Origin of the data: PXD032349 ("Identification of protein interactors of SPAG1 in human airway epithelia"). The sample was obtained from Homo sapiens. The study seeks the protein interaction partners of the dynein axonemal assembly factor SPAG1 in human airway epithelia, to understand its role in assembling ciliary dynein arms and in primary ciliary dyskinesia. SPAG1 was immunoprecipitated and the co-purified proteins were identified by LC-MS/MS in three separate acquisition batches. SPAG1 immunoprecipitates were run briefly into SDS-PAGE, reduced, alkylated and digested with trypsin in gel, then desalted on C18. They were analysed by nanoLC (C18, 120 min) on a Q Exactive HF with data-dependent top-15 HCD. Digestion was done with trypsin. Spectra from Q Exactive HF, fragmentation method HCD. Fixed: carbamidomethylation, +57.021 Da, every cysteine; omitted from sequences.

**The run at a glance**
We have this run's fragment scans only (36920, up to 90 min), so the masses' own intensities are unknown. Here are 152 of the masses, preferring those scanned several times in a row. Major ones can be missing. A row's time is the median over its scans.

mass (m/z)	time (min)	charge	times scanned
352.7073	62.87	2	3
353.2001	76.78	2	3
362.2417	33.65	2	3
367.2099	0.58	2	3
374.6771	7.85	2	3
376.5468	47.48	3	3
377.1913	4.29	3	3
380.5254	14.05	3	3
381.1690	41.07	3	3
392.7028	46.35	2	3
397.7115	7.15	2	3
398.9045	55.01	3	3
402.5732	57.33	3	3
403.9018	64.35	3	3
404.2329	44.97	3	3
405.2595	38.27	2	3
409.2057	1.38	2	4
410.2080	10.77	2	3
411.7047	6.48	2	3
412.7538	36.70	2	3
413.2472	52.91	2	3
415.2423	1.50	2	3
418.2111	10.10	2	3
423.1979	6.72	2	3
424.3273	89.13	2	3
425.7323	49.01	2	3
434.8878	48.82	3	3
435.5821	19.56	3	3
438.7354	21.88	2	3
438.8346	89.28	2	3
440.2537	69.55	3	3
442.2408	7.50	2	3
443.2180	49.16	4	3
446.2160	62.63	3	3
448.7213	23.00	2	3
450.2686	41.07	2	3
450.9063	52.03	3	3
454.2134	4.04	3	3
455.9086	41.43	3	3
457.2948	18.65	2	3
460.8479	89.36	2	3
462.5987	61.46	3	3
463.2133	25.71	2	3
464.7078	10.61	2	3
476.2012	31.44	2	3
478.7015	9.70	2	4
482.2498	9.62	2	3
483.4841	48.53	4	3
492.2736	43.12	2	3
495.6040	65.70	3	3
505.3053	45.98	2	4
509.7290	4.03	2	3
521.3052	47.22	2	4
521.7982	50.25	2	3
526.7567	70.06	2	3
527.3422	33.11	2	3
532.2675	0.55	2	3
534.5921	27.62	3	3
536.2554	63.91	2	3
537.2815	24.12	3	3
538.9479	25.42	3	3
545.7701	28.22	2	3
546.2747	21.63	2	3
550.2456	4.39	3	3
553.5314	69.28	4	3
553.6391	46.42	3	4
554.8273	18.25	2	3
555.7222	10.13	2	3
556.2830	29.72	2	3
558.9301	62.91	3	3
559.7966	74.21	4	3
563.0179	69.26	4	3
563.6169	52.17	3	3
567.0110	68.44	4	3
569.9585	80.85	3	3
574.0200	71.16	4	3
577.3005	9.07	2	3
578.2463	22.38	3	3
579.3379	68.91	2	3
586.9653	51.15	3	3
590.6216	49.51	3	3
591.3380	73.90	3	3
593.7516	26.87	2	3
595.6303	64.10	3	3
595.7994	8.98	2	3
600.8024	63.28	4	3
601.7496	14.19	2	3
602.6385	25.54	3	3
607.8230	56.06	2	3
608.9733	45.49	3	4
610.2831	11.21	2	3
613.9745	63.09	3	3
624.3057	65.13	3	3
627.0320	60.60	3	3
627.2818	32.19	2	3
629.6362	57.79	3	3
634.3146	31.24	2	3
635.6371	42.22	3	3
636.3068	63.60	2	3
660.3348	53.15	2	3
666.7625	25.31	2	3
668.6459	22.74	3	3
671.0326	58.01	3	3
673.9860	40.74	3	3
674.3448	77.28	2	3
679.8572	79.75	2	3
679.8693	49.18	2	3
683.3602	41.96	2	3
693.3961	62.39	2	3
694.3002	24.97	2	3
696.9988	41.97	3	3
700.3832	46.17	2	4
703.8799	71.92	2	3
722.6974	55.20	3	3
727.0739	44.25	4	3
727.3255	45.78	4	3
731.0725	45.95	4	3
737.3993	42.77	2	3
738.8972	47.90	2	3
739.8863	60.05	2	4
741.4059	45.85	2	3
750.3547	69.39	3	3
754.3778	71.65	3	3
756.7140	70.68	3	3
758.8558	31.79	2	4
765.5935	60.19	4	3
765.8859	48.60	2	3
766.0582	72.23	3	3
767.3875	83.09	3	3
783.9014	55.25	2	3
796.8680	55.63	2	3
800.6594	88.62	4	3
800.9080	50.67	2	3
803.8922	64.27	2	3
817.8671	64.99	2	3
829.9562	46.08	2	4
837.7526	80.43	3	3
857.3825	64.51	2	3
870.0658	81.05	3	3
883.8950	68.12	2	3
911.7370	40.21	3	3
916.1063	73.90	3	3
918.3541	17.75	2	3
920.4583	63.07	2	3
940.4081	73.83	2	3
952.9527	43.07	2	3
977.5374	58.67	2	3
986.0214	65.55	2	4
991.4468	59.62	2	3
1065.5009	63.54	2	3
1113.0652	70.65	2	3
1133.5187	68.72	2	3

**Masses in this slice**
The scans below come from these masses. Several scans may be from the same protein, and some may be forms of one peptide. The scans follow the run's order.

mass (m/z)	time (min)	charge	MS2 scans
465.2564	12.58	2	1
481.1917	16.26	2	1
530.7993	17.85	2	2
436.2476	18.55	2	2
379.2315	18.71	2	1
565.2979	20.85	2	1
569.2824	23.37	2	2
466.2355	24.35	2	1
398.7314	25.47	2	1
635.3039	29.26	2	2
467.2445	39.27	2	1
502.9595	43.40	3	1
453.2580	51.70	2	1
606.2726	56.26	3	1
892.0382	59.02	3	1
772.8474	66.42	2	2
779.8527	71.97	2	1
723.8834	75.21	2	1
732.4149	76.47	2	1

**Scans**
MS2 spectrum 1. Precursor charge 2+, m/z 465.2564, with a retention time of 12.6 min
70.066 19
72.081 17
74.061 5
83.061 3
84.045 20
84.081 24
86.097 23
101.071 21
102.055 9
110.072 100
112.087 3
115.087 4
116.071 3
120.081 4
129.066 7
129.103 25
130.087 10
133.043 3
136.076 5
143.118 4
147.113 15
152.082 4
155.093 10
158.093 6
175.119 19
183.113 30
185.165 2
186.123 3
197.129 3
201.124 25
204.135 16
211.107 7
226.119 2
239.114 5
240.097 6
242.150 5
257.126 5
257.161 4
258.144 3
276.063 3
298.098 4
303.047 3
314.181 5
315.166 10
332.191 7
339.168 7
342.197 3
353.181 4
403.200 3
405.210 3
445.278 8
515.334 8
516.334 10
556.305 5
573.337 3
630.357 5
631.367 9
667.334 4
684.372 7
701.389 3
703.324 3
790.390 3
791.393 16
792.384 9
Assigned peaks:
  72.081 immonium V
  84.045 immonium E-H2O
  84.081 immonium K-NH3
  86.097 immonium L/I
  101.071 immonium Q
  102.055 a1
  129.103 y1-H2O
  130.087 y1-NH3
  147.113 y1
  186.123 y2-H2O
  201.124 a2
  204.135 y2
  211.107 b2-H2O
  314.181 y3-H2O
  315.166 y3-NH3
  332.191 y3
  339.168 b3-H2O
  445.278 y4
  556.305 y5-NH3
  573.337 y5
  684.372 y6-NH3
  701.389 y6
Interpretation: EVQQLQGK (0.99)
From: Ribosome-binding protein 1 (RRBP1, Q9P2E9)

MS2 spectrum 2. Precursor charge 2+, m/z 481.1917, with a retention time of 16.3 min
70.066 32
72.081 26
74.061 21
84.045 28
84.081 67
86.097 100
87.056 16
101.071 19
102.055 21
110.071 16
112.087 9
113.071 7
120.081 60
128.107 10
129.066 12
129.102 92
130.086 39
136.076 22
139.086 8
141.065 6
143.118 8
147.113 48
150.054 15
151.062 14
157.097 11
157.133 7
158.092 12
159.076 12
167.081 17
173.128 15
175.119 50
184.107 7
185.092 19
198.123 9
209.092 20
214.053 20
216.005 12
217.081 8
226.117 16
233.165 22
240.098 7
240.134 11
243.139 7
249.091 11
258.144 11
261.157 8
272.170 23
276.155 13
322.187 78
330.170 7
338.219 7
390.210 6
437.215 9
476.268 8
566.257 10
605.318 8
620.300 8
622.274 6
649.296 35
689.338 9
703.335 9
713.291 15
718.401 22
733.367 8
Assigned peaks:
  74.061 a1
  84.045 immonium E-H2O
  102.055 immonium E
  112.087 immonium R-NH3
  120.081 immonium F
  158.092 y1-NH3
  175.119 y1
  185.092 b2-CH4SO
  249.091 b2
  322.187 y2
  437.215 y3
  566.257 y4
  649.296 y5-CH4SO
  713.291 y5
Interpretation: TM(+15.99)M(+15.99)EDFR (0.99)
From: Eukaryotic translation initiation factor 3 subunit B (EIF3B, P55884)

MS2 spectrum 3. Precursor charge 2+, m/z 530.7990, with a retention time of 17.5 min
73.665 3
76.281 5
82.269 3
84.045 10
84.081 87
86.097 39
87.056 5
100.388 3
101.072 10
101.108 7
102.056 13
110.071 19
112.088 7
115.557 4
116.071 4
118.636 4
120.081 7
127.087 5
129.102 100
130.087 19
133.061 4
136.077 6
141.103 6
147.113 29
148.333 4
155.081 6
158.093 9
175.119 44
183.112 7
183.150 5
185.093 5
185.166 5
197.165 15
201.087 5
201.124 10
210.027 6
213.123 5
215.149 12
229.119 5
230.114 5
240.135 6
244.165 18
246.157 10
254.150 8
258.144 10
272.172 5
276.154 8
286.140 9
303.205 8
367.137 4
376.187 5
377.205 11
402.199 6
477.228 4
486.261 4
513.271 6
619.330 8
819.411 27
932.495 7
Assigned peaks:
  84.045 immonium E-H2O
  84.081 immonium K-NH3
  86.097 immonium L/I
  101.108 a1
  102.056 immonium E
  129.102 y1-H2O
  130.087 y1-NH3
  147.113 y1
  213.123 b4-NH3++
  258.144 y2-H2O
  276.154 y2
  377.205 y3
  619.330 y5
  819.411 y7
  932.495 y8
Interpretation: KIAELETEK (0.99)
From: Axonemal dynein light intermediate polypeptide 1 (DNALI1, O14645)

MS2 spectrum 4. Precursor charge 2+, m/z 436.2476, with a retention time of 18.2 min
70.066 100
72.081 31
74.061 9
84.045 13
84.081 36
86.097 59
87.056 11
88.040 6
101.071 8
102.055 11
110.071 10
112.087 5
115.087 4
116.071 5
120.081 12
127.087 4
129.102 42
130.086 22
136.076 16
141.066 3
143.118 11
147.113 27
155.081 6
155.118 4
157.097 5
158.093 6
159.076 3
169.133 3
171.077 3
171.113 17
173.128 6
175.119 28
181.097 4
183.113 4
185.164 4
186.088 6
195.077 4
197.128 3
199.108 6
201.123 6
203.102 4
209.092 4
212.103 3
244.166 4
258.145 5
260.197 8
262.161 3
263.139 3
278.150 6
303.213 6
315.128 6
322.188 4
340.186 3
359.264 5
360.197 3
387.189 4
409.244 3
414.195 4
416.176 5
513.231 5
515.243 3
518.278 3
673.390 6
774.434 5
Assigned peaks:
  70.066 immonium P
  72.081 immonium V
  74.061 immonium T
  84.045 immonium E-H2O
  84.081 immonium K-NH3
  86.097 immonium L/I
  87.056 immonium N
  102.055 immonium E
  129.102 y1-H2O
  130.086 y1-NH3
  147.113 y1
  158.093 internal NA-CO
  171.113 a2
  181.097 b2-H2O
  186.088 internal NA
  199.108 b2
  260.197 y2
  315.128 internal NAE
  359.264 y3
  414.195 internal NAEV
  416.176 internal TNAE
  513.231 b5
  673.390 y6
  774.434 y7
Interpretation: PTNAEVLK (0.95)
From: Myosin light polypeptide 6 (MYL6, P60660) (or a close relative)

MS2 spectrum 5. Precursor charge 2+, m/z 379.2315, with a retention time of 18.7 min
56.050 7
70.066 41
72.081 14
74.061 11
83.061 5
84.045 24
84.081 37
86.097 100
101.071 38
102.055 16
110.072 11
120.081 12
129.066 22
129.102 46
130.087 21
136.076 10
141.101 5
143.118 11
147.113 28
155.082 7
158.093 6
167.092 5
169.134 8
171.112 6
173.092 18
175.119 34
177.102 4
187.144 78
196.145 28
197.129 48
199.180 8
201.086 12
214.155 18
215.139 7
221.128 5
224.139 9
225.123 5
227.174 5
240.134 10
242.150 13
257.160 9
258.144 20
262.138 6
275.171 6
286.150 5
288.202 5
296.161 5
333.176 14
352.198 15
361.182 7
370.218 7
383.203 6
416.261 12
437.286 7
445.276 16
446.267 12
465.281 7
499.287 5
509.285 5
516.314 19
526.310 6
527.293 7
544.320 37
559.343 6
Assigned peaks:
  84.045 immonium Q-NH3
  84.081 immonium K-NH3
  86.097 immonium L/I
  101.071 a1
  129.102 y1-H2O
  130.087 y1-NH3
  147.113 y1
  214.155 a2
  224.139 b2-H2O
  225.123 b2-NH3
  242.150 b2
  257.160 y2-H2O
  258.144 y2-NH3
  275.171 y2
  296.161 b3-NH3
  352.198 b4-H2O
  445.276 y4
  465.281 b5-H2O
  499.287 y5-NH3
  516.314 y5
Interpretation: QIAGLQK (0.95)
From: PTB domain-containing engulfment adapter protein 1 (GULP1, Q9UBP9)

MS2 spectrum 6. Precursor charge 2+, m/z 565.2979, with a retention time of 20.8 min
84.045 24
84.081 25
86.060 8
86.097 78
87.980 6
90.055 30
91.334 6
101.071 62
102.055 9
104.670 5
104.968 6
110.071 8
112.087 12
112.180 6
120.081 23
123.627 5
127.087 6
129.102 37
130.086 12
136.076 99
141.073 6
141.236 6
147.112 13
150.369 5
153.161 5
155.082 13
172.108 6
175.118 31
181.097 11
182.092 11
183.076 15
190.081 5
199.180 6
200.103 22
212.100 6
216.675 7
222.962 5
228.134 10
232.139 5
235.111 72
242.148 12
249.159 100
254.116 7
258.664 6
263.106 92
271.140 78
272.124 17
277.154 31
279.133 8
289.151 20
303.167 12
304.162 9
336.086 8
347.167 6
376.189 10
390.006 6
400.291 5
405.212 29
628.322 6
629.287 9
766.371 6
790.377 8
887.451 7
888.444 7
Assigned peaks: none made
Interpretation: no confident match

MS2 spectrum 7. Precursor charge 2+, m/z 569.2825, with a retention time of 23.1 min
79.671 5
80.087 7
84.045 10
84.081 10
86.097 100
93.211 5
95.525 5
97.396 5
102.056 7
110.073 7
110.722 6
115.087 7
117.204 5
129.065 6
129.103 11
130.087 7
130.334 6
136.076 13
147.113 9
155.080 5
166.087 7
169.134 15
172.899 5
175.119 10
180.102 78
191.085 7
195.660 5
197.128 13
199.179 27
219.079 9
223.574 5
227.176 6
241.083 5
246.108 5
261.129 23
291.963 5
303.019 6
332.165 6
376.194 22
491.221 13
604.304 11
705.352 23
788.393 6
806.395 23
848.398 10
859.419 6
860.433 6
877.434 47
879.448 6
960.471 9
Assigned peaks:
  86.097 immonium L/I
  175.119 y1
  191.085 internal M(+15.99)A-CO
  197.128 b2-CH4SO
  219.079 internal M(+15.99)A
  261.129 b2
  332.165 b3
  376.194 y3
  491.221 y4
  604.304 y5
  705.352 y6
  788.393 y7-H2O
  806.395 y7
  859.419 y8-H2O
  877.434 y8
  960.471 y9-CH4SO
Interpretation: IM(+15.99)ATTIDNSR (0.99)
From: Keratin, type I cytoskeletal 15 (KRT15, P19012) (or a close relative), a common contaminant

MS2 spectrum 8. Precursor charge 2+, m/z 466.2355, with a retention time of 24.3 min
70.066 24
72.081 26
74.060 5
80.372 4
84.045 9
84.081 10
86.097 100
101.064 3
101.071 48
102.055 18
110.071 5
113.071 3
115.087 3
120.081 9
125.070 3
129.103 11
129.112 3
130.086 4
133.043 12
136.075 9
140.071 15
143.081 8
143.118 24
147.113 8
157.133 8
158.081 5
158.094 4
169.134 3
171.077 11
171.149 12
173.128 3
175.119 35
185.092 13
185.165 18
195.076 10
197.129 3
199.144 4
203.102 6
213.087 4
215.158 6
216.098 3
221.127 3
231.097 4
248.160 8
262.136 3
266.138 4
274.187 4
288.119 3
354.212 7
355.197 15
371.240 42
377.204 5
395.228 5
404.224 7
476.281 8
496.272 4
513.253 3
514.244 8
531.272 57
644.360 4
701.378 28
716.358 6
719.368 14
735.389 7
Assigned peaks:
  70.066 immonium P
  72.081 immonium V
  74.060 immonium T
  84.045 immonium E-H2O
  86.097 immonium L/I
  102.055 a1
  129.112 immonium R
  133.043 immonium C(cam)
  158.094 y1-NH3
  169.134 internal PV-CO
  175.119 y1
  197.129 internal PV
  203.102 a2
  213.087 b2-H2O
  231.097 b2
  266.138 y4++
  274.187 y2
  288.119 b3
  354.212 y3-NH3
  371.240 y3
  514.244 y4-NH3
  531.272 y4
  644.360 y5
  701.378 y6
Interpretation: ETGICPVR (0.99)
From: Axonemal dynein light intermediate polypeptide 1 (DNALI1, O14645)

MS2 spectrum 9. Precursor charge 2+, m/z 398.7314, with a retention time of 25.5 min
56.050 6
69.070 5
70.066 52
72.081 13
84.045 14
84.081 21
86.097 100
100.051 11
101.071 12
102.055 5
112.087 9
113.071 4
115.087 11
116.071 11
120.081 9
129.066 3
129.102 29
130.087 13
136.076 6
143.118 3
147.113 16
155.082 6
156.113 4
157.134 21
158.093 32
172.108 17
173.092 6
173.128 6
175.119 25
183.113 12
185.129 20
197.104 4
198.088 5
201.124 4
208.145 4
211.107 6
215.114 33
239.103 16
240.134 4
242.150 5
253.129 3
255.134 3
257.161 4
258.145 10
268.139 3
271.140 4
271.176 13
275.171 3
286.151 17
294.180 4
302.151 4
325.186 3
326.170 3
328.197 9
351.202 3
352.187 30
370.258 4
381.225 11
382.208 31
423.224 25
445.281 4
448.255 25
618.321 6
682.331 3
Assigned peaks:
  70.066 immonium P
  72.081 immonium V
  84.045 immonium E-H2O
  84.081 immonium K-NH3
  101.071 immonium Q
  102.055 immonium E
  129.102 y1-H2O
  130.087 y1-NH3
  147.113 y1
  257.161 y2-H2O
  258.145 y2-NH3
  275.171 y2
  326.170 b3
  423.224 b4
Interpretation: VPEPVQK (0.90)
From: Zinc finger SWIM domain-containing protein 4 (ZSWIM4, Q9H7M6)

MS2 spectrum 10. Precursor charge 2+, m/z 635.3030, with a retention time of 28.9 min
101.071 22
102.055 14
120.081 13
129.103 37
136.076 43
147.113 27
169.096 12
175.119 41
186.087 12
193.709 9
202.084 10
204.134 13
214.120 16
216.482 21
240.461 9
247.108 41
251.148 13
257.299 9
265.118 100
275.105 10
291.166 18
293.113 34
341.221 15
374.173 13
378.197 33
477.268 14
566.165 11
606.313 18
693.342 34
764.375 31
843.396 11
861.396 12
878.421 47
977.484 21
Assigned peaks:
  102.055 a1
  129.103 y1-H2O
  136.076 immonium Y
  147.113 y1
  186.087 internal NA
  204.134 y2
  214.120 internal VN
  265.118 a2
  275.105 b2-H2O
  291.166 y3
  293.113 b2
  374.173 b3-H2O
  378.197 y4
  477.268 y5
  606.313 y6
  693.342 y7
  764.375 y8
  861.396 y9-NH3
  878.421 y9
  977.484 y10
Interpretation: EYVNASEVSSGK (0.99)
From: Zinc finger protein 185 (ZNF185, O15231)

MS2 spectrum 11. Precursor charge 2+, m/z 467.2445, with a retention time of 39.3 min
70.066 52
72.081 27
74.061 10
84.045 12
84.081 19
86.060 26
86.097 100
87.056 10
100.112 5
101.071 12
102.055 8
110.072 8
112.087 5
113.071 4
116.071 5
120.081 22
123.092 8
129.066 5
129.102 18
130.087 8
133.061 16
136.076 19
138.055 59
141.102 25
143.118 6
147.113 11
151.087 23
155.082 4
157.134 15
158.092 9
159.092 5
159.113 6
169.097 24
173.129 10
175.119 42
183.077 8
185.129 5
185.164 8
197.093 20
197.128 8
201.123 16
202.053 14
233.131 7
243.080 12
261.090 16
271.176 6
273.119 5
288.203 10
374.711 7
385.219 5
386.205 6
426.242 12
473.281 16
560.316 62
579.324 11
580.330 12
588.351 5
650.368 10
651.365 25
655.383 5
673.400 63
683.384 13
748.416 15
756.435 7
Assigned peaks:
  86.097 immonium L/I
  112.087 immonium R-NH3
  158.092 y1-NH3
  175.119 y1
  243.080 b2-H2O
  261.090 b2
  385.219 y4-NH3
  473.281 y5
  560.316 y6
  655.383 y7-H2O
  673.400 y7
Interpretation: (+42.01)-MSISALGGR (0.98)
From: Zinc finger protein 185 (ZNF185, O15231)

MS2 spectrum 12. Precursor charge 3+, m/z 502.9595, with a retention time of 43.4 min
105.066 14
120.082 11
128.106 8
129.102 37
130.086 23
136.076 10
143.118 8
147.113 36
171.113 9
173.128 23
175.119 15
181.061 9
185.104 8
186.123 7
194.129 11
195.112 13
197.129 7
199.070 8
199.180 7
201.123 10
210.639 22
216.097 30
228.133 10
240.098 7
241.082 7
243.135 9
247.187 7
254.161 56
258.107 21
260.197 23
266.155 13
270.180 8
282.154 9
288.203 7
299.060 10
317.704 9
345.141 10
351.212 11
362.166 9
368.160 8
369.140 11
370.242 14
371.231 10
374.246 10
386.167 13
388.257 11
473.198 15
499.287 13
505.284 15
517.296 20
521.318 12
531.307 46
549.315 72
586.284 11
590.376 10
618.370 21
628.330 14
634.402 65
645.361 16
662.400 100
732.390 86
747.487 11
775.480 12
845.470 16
Assigned peaks:
  129.102 y1-H2O
  130.086 y1-NH3
  147.113 y1
  173.128 internal LS-CO
  195.112 internal PP
  201.123 internal LS
  216.097 internal SQ
  240.098 internal QE-H2O
  254.161 b2
  258.107 internal QE
  260.197 y2
  266.155 b5-H2O++
  345.141 internal SQE
  351.212 b3
  370.242 y3-H2O
  371.231 y3-NH3
  386.167 internal QEQ
  388.257 y3
  473.198 internal SQEQ
  499.287 y4-H2O
  517.296 y4
  521.318 a5
  531.307 b5-H2O
  549.315 b5
  628.330 y5-NH3
  634.402 a6
  645.361 y5
  662.400 b6
  732.390 y6
  747.487 a7
  775.480 b7
  845.470 y7
Interpretation: PRPPTLLSQEQIK (0.99)
From: Eukaryotic translation initiation factor 3 subunit B (EIF3B, P55884)

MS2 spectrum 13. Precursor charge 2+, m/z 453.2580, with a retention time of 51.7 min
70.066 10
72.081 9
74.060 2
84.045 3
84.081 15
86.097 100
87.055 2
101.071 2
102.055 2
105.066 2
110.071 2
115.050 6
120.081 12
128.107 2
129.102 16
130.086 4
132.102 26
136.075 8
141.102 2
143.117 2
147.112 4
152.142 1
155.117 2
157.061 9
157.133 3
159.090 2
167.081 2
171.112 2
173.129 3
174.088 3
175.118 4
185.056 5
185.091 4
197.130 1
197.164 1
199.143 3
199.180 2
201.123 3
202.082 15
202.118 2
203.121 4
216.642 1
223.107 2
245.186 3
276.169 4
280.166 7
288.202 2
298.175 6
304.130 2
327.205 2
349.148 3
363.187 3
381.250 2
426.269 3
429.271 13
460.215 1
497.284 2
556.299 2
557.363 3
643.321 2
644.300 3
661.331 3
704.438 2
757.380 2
Assigned peaks:
  70.066 immonium P
  84.081 immonium K-NH3
  86.097 immonium L/I
  87.055 immonium N
  120.081 immonium F
  132.102 y1
  167.081 internal PS-H2O
  173.129 internal SL-CO
  174.088 a2
  185.056 b2-NH3
  185.091 internal PS
  201.123 internal SL
  202.082 b2
  245.186 y2
  276.169 internal FK
  280.166 internal PSL-H2O
  298.175 internal PSL
  349.148 b3
  426.269 internal KPSL
  429.271 y4
  460.215 b4-NH3
  557.363 y5
  643.321 b6-H2O
  644.300 b6-NH3
  661.331 b6
  704.438 y6
  757.380 b7-NH3
Interpretation: SNFKPSLL (0.95)
From: AP-2 complex subunit mu (AP2M1, Q96CW1)

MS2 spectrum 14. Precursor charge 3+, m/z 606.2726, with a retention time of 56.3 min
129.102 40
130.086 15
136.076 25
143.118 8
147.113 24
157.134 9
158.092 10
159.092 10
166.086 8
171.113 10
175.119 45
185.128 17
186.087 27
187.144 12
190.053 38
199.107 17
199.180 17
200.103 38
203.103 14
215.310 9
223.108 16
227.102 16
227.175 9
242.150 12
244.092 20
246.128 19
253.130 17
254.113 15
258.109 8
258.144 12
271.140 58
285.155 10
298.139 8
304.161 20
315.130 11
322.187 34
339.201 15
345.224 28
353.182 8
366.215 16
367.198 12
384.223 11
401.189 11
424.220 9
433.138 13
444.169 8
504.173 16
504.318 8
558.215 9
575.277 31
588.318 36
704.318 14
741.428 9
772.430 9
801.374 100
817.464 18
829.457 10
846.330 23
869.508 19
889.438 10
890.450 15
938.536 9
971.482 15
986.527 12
Assigned peaks:
  158.092 y1-NH3
  175.119 y1
  190.053 b1
  254.113 b2-CH4SO
  285.155 internal NVA
  298.139 internal PEA
  304.161 y2
  315.130 internal QDA
  384.223 internal NVAV
  401.189 y7++
  433.138 b3
  444.169 internal QDAE
  504.173 b4
  575.277 y5
  704.318 y6
  801.374 y7
  846.330 b7
  971.482 y9
Interpretation: (+42.01)-M(+15.99)QDAENVAVPEAAEER (0.99)
From: Eukaryotic translation initiation factor 3 subunit B (EIF3B, P55884)

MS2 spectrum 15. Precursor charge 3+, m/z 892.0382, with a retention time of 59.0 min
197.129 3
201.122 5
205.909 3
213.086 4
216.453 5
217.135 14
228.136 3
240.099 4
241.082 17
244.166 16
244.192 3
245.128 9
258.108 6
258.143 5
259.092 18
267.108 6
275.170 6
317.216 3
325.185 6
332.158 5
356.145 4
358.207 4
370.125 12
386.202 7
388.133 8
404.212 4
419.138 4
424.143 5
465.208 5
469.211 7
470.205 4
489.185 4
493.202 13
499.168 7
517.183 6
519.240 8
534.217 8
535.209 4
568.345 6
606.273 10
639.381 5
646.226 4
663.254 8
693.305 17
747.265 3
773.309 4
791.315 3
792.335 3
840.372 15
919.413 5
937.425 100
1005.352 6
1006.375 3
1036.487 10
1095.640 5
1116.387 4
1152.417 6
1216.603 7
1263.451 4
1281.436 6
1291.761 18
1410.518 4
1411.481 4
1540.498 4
Assigned peaks:
  197.129 internal VP
  217.135 internal PF-CO
  241.082 internal EE-H2O
  245.128 internal PF
  258.108 b3-H2O
  258.143 y2-NH3
  259.092 internal EE
  275.170 y2
  332.158 internal PFS
  370.125 internal EEE-H2O
  386.202 y3-H2O
  388.133 internal EEE
  404.212 y3
  419.138 internal SSDE
  469.211 y8++
  489.185 internal TEEE
  517.183 b6-H2O
  519.240 y4
  534.217 internal PFSSD
  606.273 y5
  693.305 y6
  747.265 b8-H2O
  840.372 y7
  919.413 y8-H2O
  937.425 y8
  1005.352 b10-H2O
  1036.487 y9
  1152.417 b11
  1263.451 b12-H2O
  1281.436 b12
  1410.518 b13
Interpretation: SSTSGDTEEEEEEEVVPFSSDEQK (0.99)
From: Zinc finger protein 185 (ZNF185, O15231)

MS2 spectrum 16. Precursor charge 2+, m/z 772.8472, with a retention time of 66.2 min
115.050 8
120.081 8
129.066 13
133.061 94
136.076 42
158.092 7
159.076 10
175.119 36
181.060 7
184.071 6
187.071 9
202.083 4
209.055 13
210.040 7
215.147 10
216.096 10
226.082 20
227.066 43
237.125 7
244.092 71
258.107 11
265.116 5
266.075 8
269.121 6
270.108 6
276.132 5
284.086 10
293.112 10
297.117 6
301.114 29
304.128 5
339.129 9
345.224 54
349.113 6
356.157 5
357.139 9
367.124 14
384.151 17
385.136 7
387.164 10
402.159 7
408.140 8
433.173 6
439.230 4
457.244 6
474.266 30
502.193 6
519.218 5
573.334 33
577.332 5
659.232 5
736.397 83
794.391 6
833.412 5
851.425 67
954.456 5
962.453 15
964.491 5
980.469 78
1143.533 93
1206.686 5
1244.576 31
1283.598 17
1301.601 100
Assigned peaks:
  136.076 immonium Y
  158.092 y1-NH3
  159.076 internal GT
  175.119 y1
  187.071 internal EG
  216.096 a2
  226.082 b2-H2O
  227.066 b2-NH3
  237.125 internal TY-CO
  244.092 b2
  265.116 internal TY
  284.086 b3-NH3
  293.112 internal YE
  301.114 b3
  345.224 y3
  384.151 b4-H2O
  385.136 b4-NH3
  402.159 b4
  408.140 internal YED
  457.244 y4-NH3
  474.266 y4
  573.334 y5
  736.397 y6
  833.412 y7-H2O
  851.425 y7
  962.453 y8-H2O
  980.469 y8
  1143.533 y9
  1244.576 y10
  1283.598 y11-H2O
  1301.601 y11
Interpretation: DQGTYEDYVEGLR (0.99)
From: Myosin light polypeptide 6 (MYL6, P60660)

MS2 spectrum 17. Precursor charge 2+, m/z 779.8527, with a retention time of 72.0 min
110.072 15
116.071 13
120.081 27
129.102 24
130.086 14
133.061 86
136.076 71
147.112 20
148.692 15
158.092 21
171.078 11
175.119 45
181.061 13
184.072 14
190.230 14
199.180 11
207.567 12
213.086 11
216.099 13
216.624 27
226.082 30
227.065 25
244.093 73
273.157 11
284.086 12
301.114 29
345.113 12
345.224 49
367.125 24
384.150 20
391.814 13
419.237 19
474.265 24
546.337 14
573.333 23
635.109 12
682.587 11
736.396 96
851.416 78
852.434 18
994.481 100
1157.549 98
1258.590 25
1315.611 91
Compared with scan 16, the neutral mass is about 14.01 Da heavier. Recurring here: scan 16's b2, b3, y1, y3, y4, y5, y6 and y7. Moved by the same mass: that scan's y8 to 994.481, y9 to 1157.549, y10 to 1258.590, y11 to 1315.611.
Assigned peaks:
  136.076 immonium Y
  158.092 y1-NH3
  175.119 y1
  216.099 a2
  226.082 b2-H2O
  227.065 b2-NH3
  244.093 b2
  284.086 b3-NH3
  301.114 b3
  345.224 y3
  384.150 b4-H2O
  474.265 y4
  573.333 y5
  736.396 y6
  851.416 y7
  994.481 y8
  1157.549 y9
  1258.590 y10
  1315.611 y11
Interpretation: DQGTYE(+14.02)DYVEGLR (0.90)
From: Myosin light polypeptide 6 (MYL6, P60660)

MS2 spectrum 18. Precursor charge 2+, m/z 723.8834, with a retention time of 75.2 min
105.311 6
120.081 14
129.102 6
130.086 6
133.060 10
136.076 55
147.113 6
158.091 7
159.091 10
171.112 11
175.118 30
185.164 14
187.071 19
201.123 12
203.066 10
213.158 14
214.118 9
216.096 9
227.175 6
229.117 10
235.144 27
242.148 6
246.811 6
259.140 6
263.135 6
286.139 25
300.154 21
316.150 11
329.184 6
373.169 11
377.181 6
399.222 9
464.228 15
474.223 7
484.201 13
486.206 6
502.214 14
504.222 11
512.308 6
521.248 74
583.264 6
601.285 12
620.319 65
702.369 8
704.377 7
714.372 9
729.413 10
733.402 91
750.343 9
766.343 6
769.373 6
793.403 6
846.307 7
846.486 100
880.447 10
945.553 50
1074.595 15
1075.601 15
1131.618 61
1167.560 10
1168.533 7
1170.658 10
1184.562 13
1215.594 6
Assigned peaks:
  158.091 y1-NH3
  171.112 internal IG
  175.118 y1
  185.164 internal VI-CO
  187.071 internal GE
  201.123 internal DI-CO
  203.066 b2
  213.158 internal VI
  214.118 internal VGG
  227.175 internal IL
  229.117 internal DI
  259.140 y2-NH3
  286.139 internal DIG
  300.154 internal IGE
  316.150 b3
  373.169 b4
  399.222 internal IGEV
  464.228 y4
  474.223 a5
  484.201 b5-H2O
  502.214 b5
  504.222 y5-NH3
  521.248 y5
  601.285 b6
  620.319 y6
  714.372 b7
  733.402 y7
  846.486 y8
  945.553 y9
  1074.595 y10
  1075.601 y10 13C
  1131.618 y11
Interpretation: SDIGEVILVGGMTR (0.99)
From: Stress-70 protein, mitochondrial (HSPA9, P38646)

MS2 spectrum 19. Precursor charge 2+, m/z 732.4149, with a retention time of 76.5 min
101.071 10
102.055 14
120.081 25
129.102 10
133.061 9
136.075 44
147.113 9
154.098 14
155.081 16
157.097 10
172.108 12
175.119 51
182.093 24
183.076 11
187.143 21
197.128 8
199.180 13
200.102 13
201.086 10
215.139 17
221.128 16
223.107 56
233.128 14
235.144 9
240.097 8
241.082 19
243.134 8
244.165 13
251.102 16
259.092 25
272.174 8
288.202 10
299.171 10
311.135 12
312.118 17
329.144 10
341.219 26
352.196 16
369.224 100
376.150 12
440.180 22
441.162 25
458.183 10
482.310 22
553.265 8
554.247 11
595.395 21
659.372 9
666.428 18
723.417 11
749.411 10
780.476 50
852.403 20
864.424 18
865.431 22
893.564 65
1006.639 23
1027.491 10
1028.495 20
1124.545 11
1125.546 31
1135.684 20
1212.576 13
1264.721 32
Assigned peaks:
  101.071 a1
  102.055 immonium E
  172.108 a2
  175.119 y1
  182.093 b2-H2O
  183.076 b2-NH3
  200.102 b2
  201.086 internal AE
  215.139 internal EI-CO
  241.082 internal EE-H2O
  243.134 internal EI
  259.092 internal EE
  272.174 y2
  299.171 internal LNA
  311.135 b3-H2O
  312.118 b3-NH3
  329.144 b3
  341.219 internal ILN
  352.196 y3-NH3
  369.224 y3
  440.180 b4-H2O
  441.162 b4-NH3
  458.183 b4
  482.310 y4
  553.265 b5-H2O
  554.247 b5-NH3
  595.395 y5
  659.372 y12-H2O++
  666.428 y6
  723.417 parent-H2O++
  780.476 y7
  852.403 b8-NH3
  893.564 y8
  1006.639 y9
  1135.684 y10
  1264.721 y11
Interpretation: QAEEILNAILPPR (0.99)
From: Axonemal dynein light intermediate polypeptide 1 (DNALI1, O14645)

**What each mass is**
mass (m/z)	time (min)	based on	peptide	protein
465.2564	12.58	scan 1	EVQQLQGK	RRBP1
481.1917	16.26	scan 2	TM(+15.99)M(+15.99)EDFR	EIF3B
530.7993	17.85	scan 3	KIAELETEK	DNALI1
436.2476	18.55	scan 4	PTNAEVLK	MYL6 (or a close relative)
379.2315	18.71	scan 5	QIAGLQK	GULP1
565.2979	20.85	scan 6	unassigned	-
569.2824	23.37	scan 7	IM(+15.99)ATTIDNSR	KRT15 (or a close relative), a contaminant
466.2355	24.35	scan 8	ETGICPVR	DNALI1
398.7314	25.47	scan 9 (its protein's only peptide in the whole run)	VPEPVQK	ZSWIM4 (rests on one peptide)
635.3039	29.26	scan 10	EYVNASEVSSGK	ZNF185
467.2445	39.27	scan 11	(+42.01)-MSISALGGR	ZNF185
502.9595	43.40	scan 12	PRPPTLLSQEQIK	EIF3B
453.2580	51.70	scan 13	SNFKPSLL	AP2M1
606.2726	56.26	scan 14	(+42.01)-M(+15.99)QDAENVAVPEAAEER	EIF3B
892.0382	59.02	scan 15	SSTSGDTEEEEEEEVVPFSSDEQK	ZNF185
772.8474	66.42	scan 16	DQGTYEDYVEGLR	MYL6
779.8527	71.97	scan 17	DQGTYE(+14.02)DYVEGLR	MYL6
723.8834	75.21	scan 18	SDIGEVILVGGMTR	HSPA9
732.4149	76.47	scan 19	QAEEILNAILPPR	DNALI1

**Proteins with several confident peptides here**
- Scans 2, 12 and 14: 3 peptides of Eukaryotic translation initiation factor 3 subunit B (EIF3B, P55884). These scans cover residues 1-16, 706-718 and 752-758 of its 814 residues.
- Scans 3, 8 and 19: 3 peptides of Axonemal dynein light intermediate polypeptide 1 (DNALI1, O14645). These scans cover residues 64-76, 117-124 and 192-200 of its 258 residues.
- Scans 4, 16 and 17: 2 peptides of Myosin light polypeptide 6 (MYL6, P60660). These scans cover residues 43-50 and 82-94 of its 151 residues. 1 of the peptides could also come from a close relative.
- Scans 10, 11 and 15: 3 peptides of Zinc finger protein 185 (ZNF185, O15231). These scans cover residues 1-9, 152-175 and 580-591 of its 689 residues.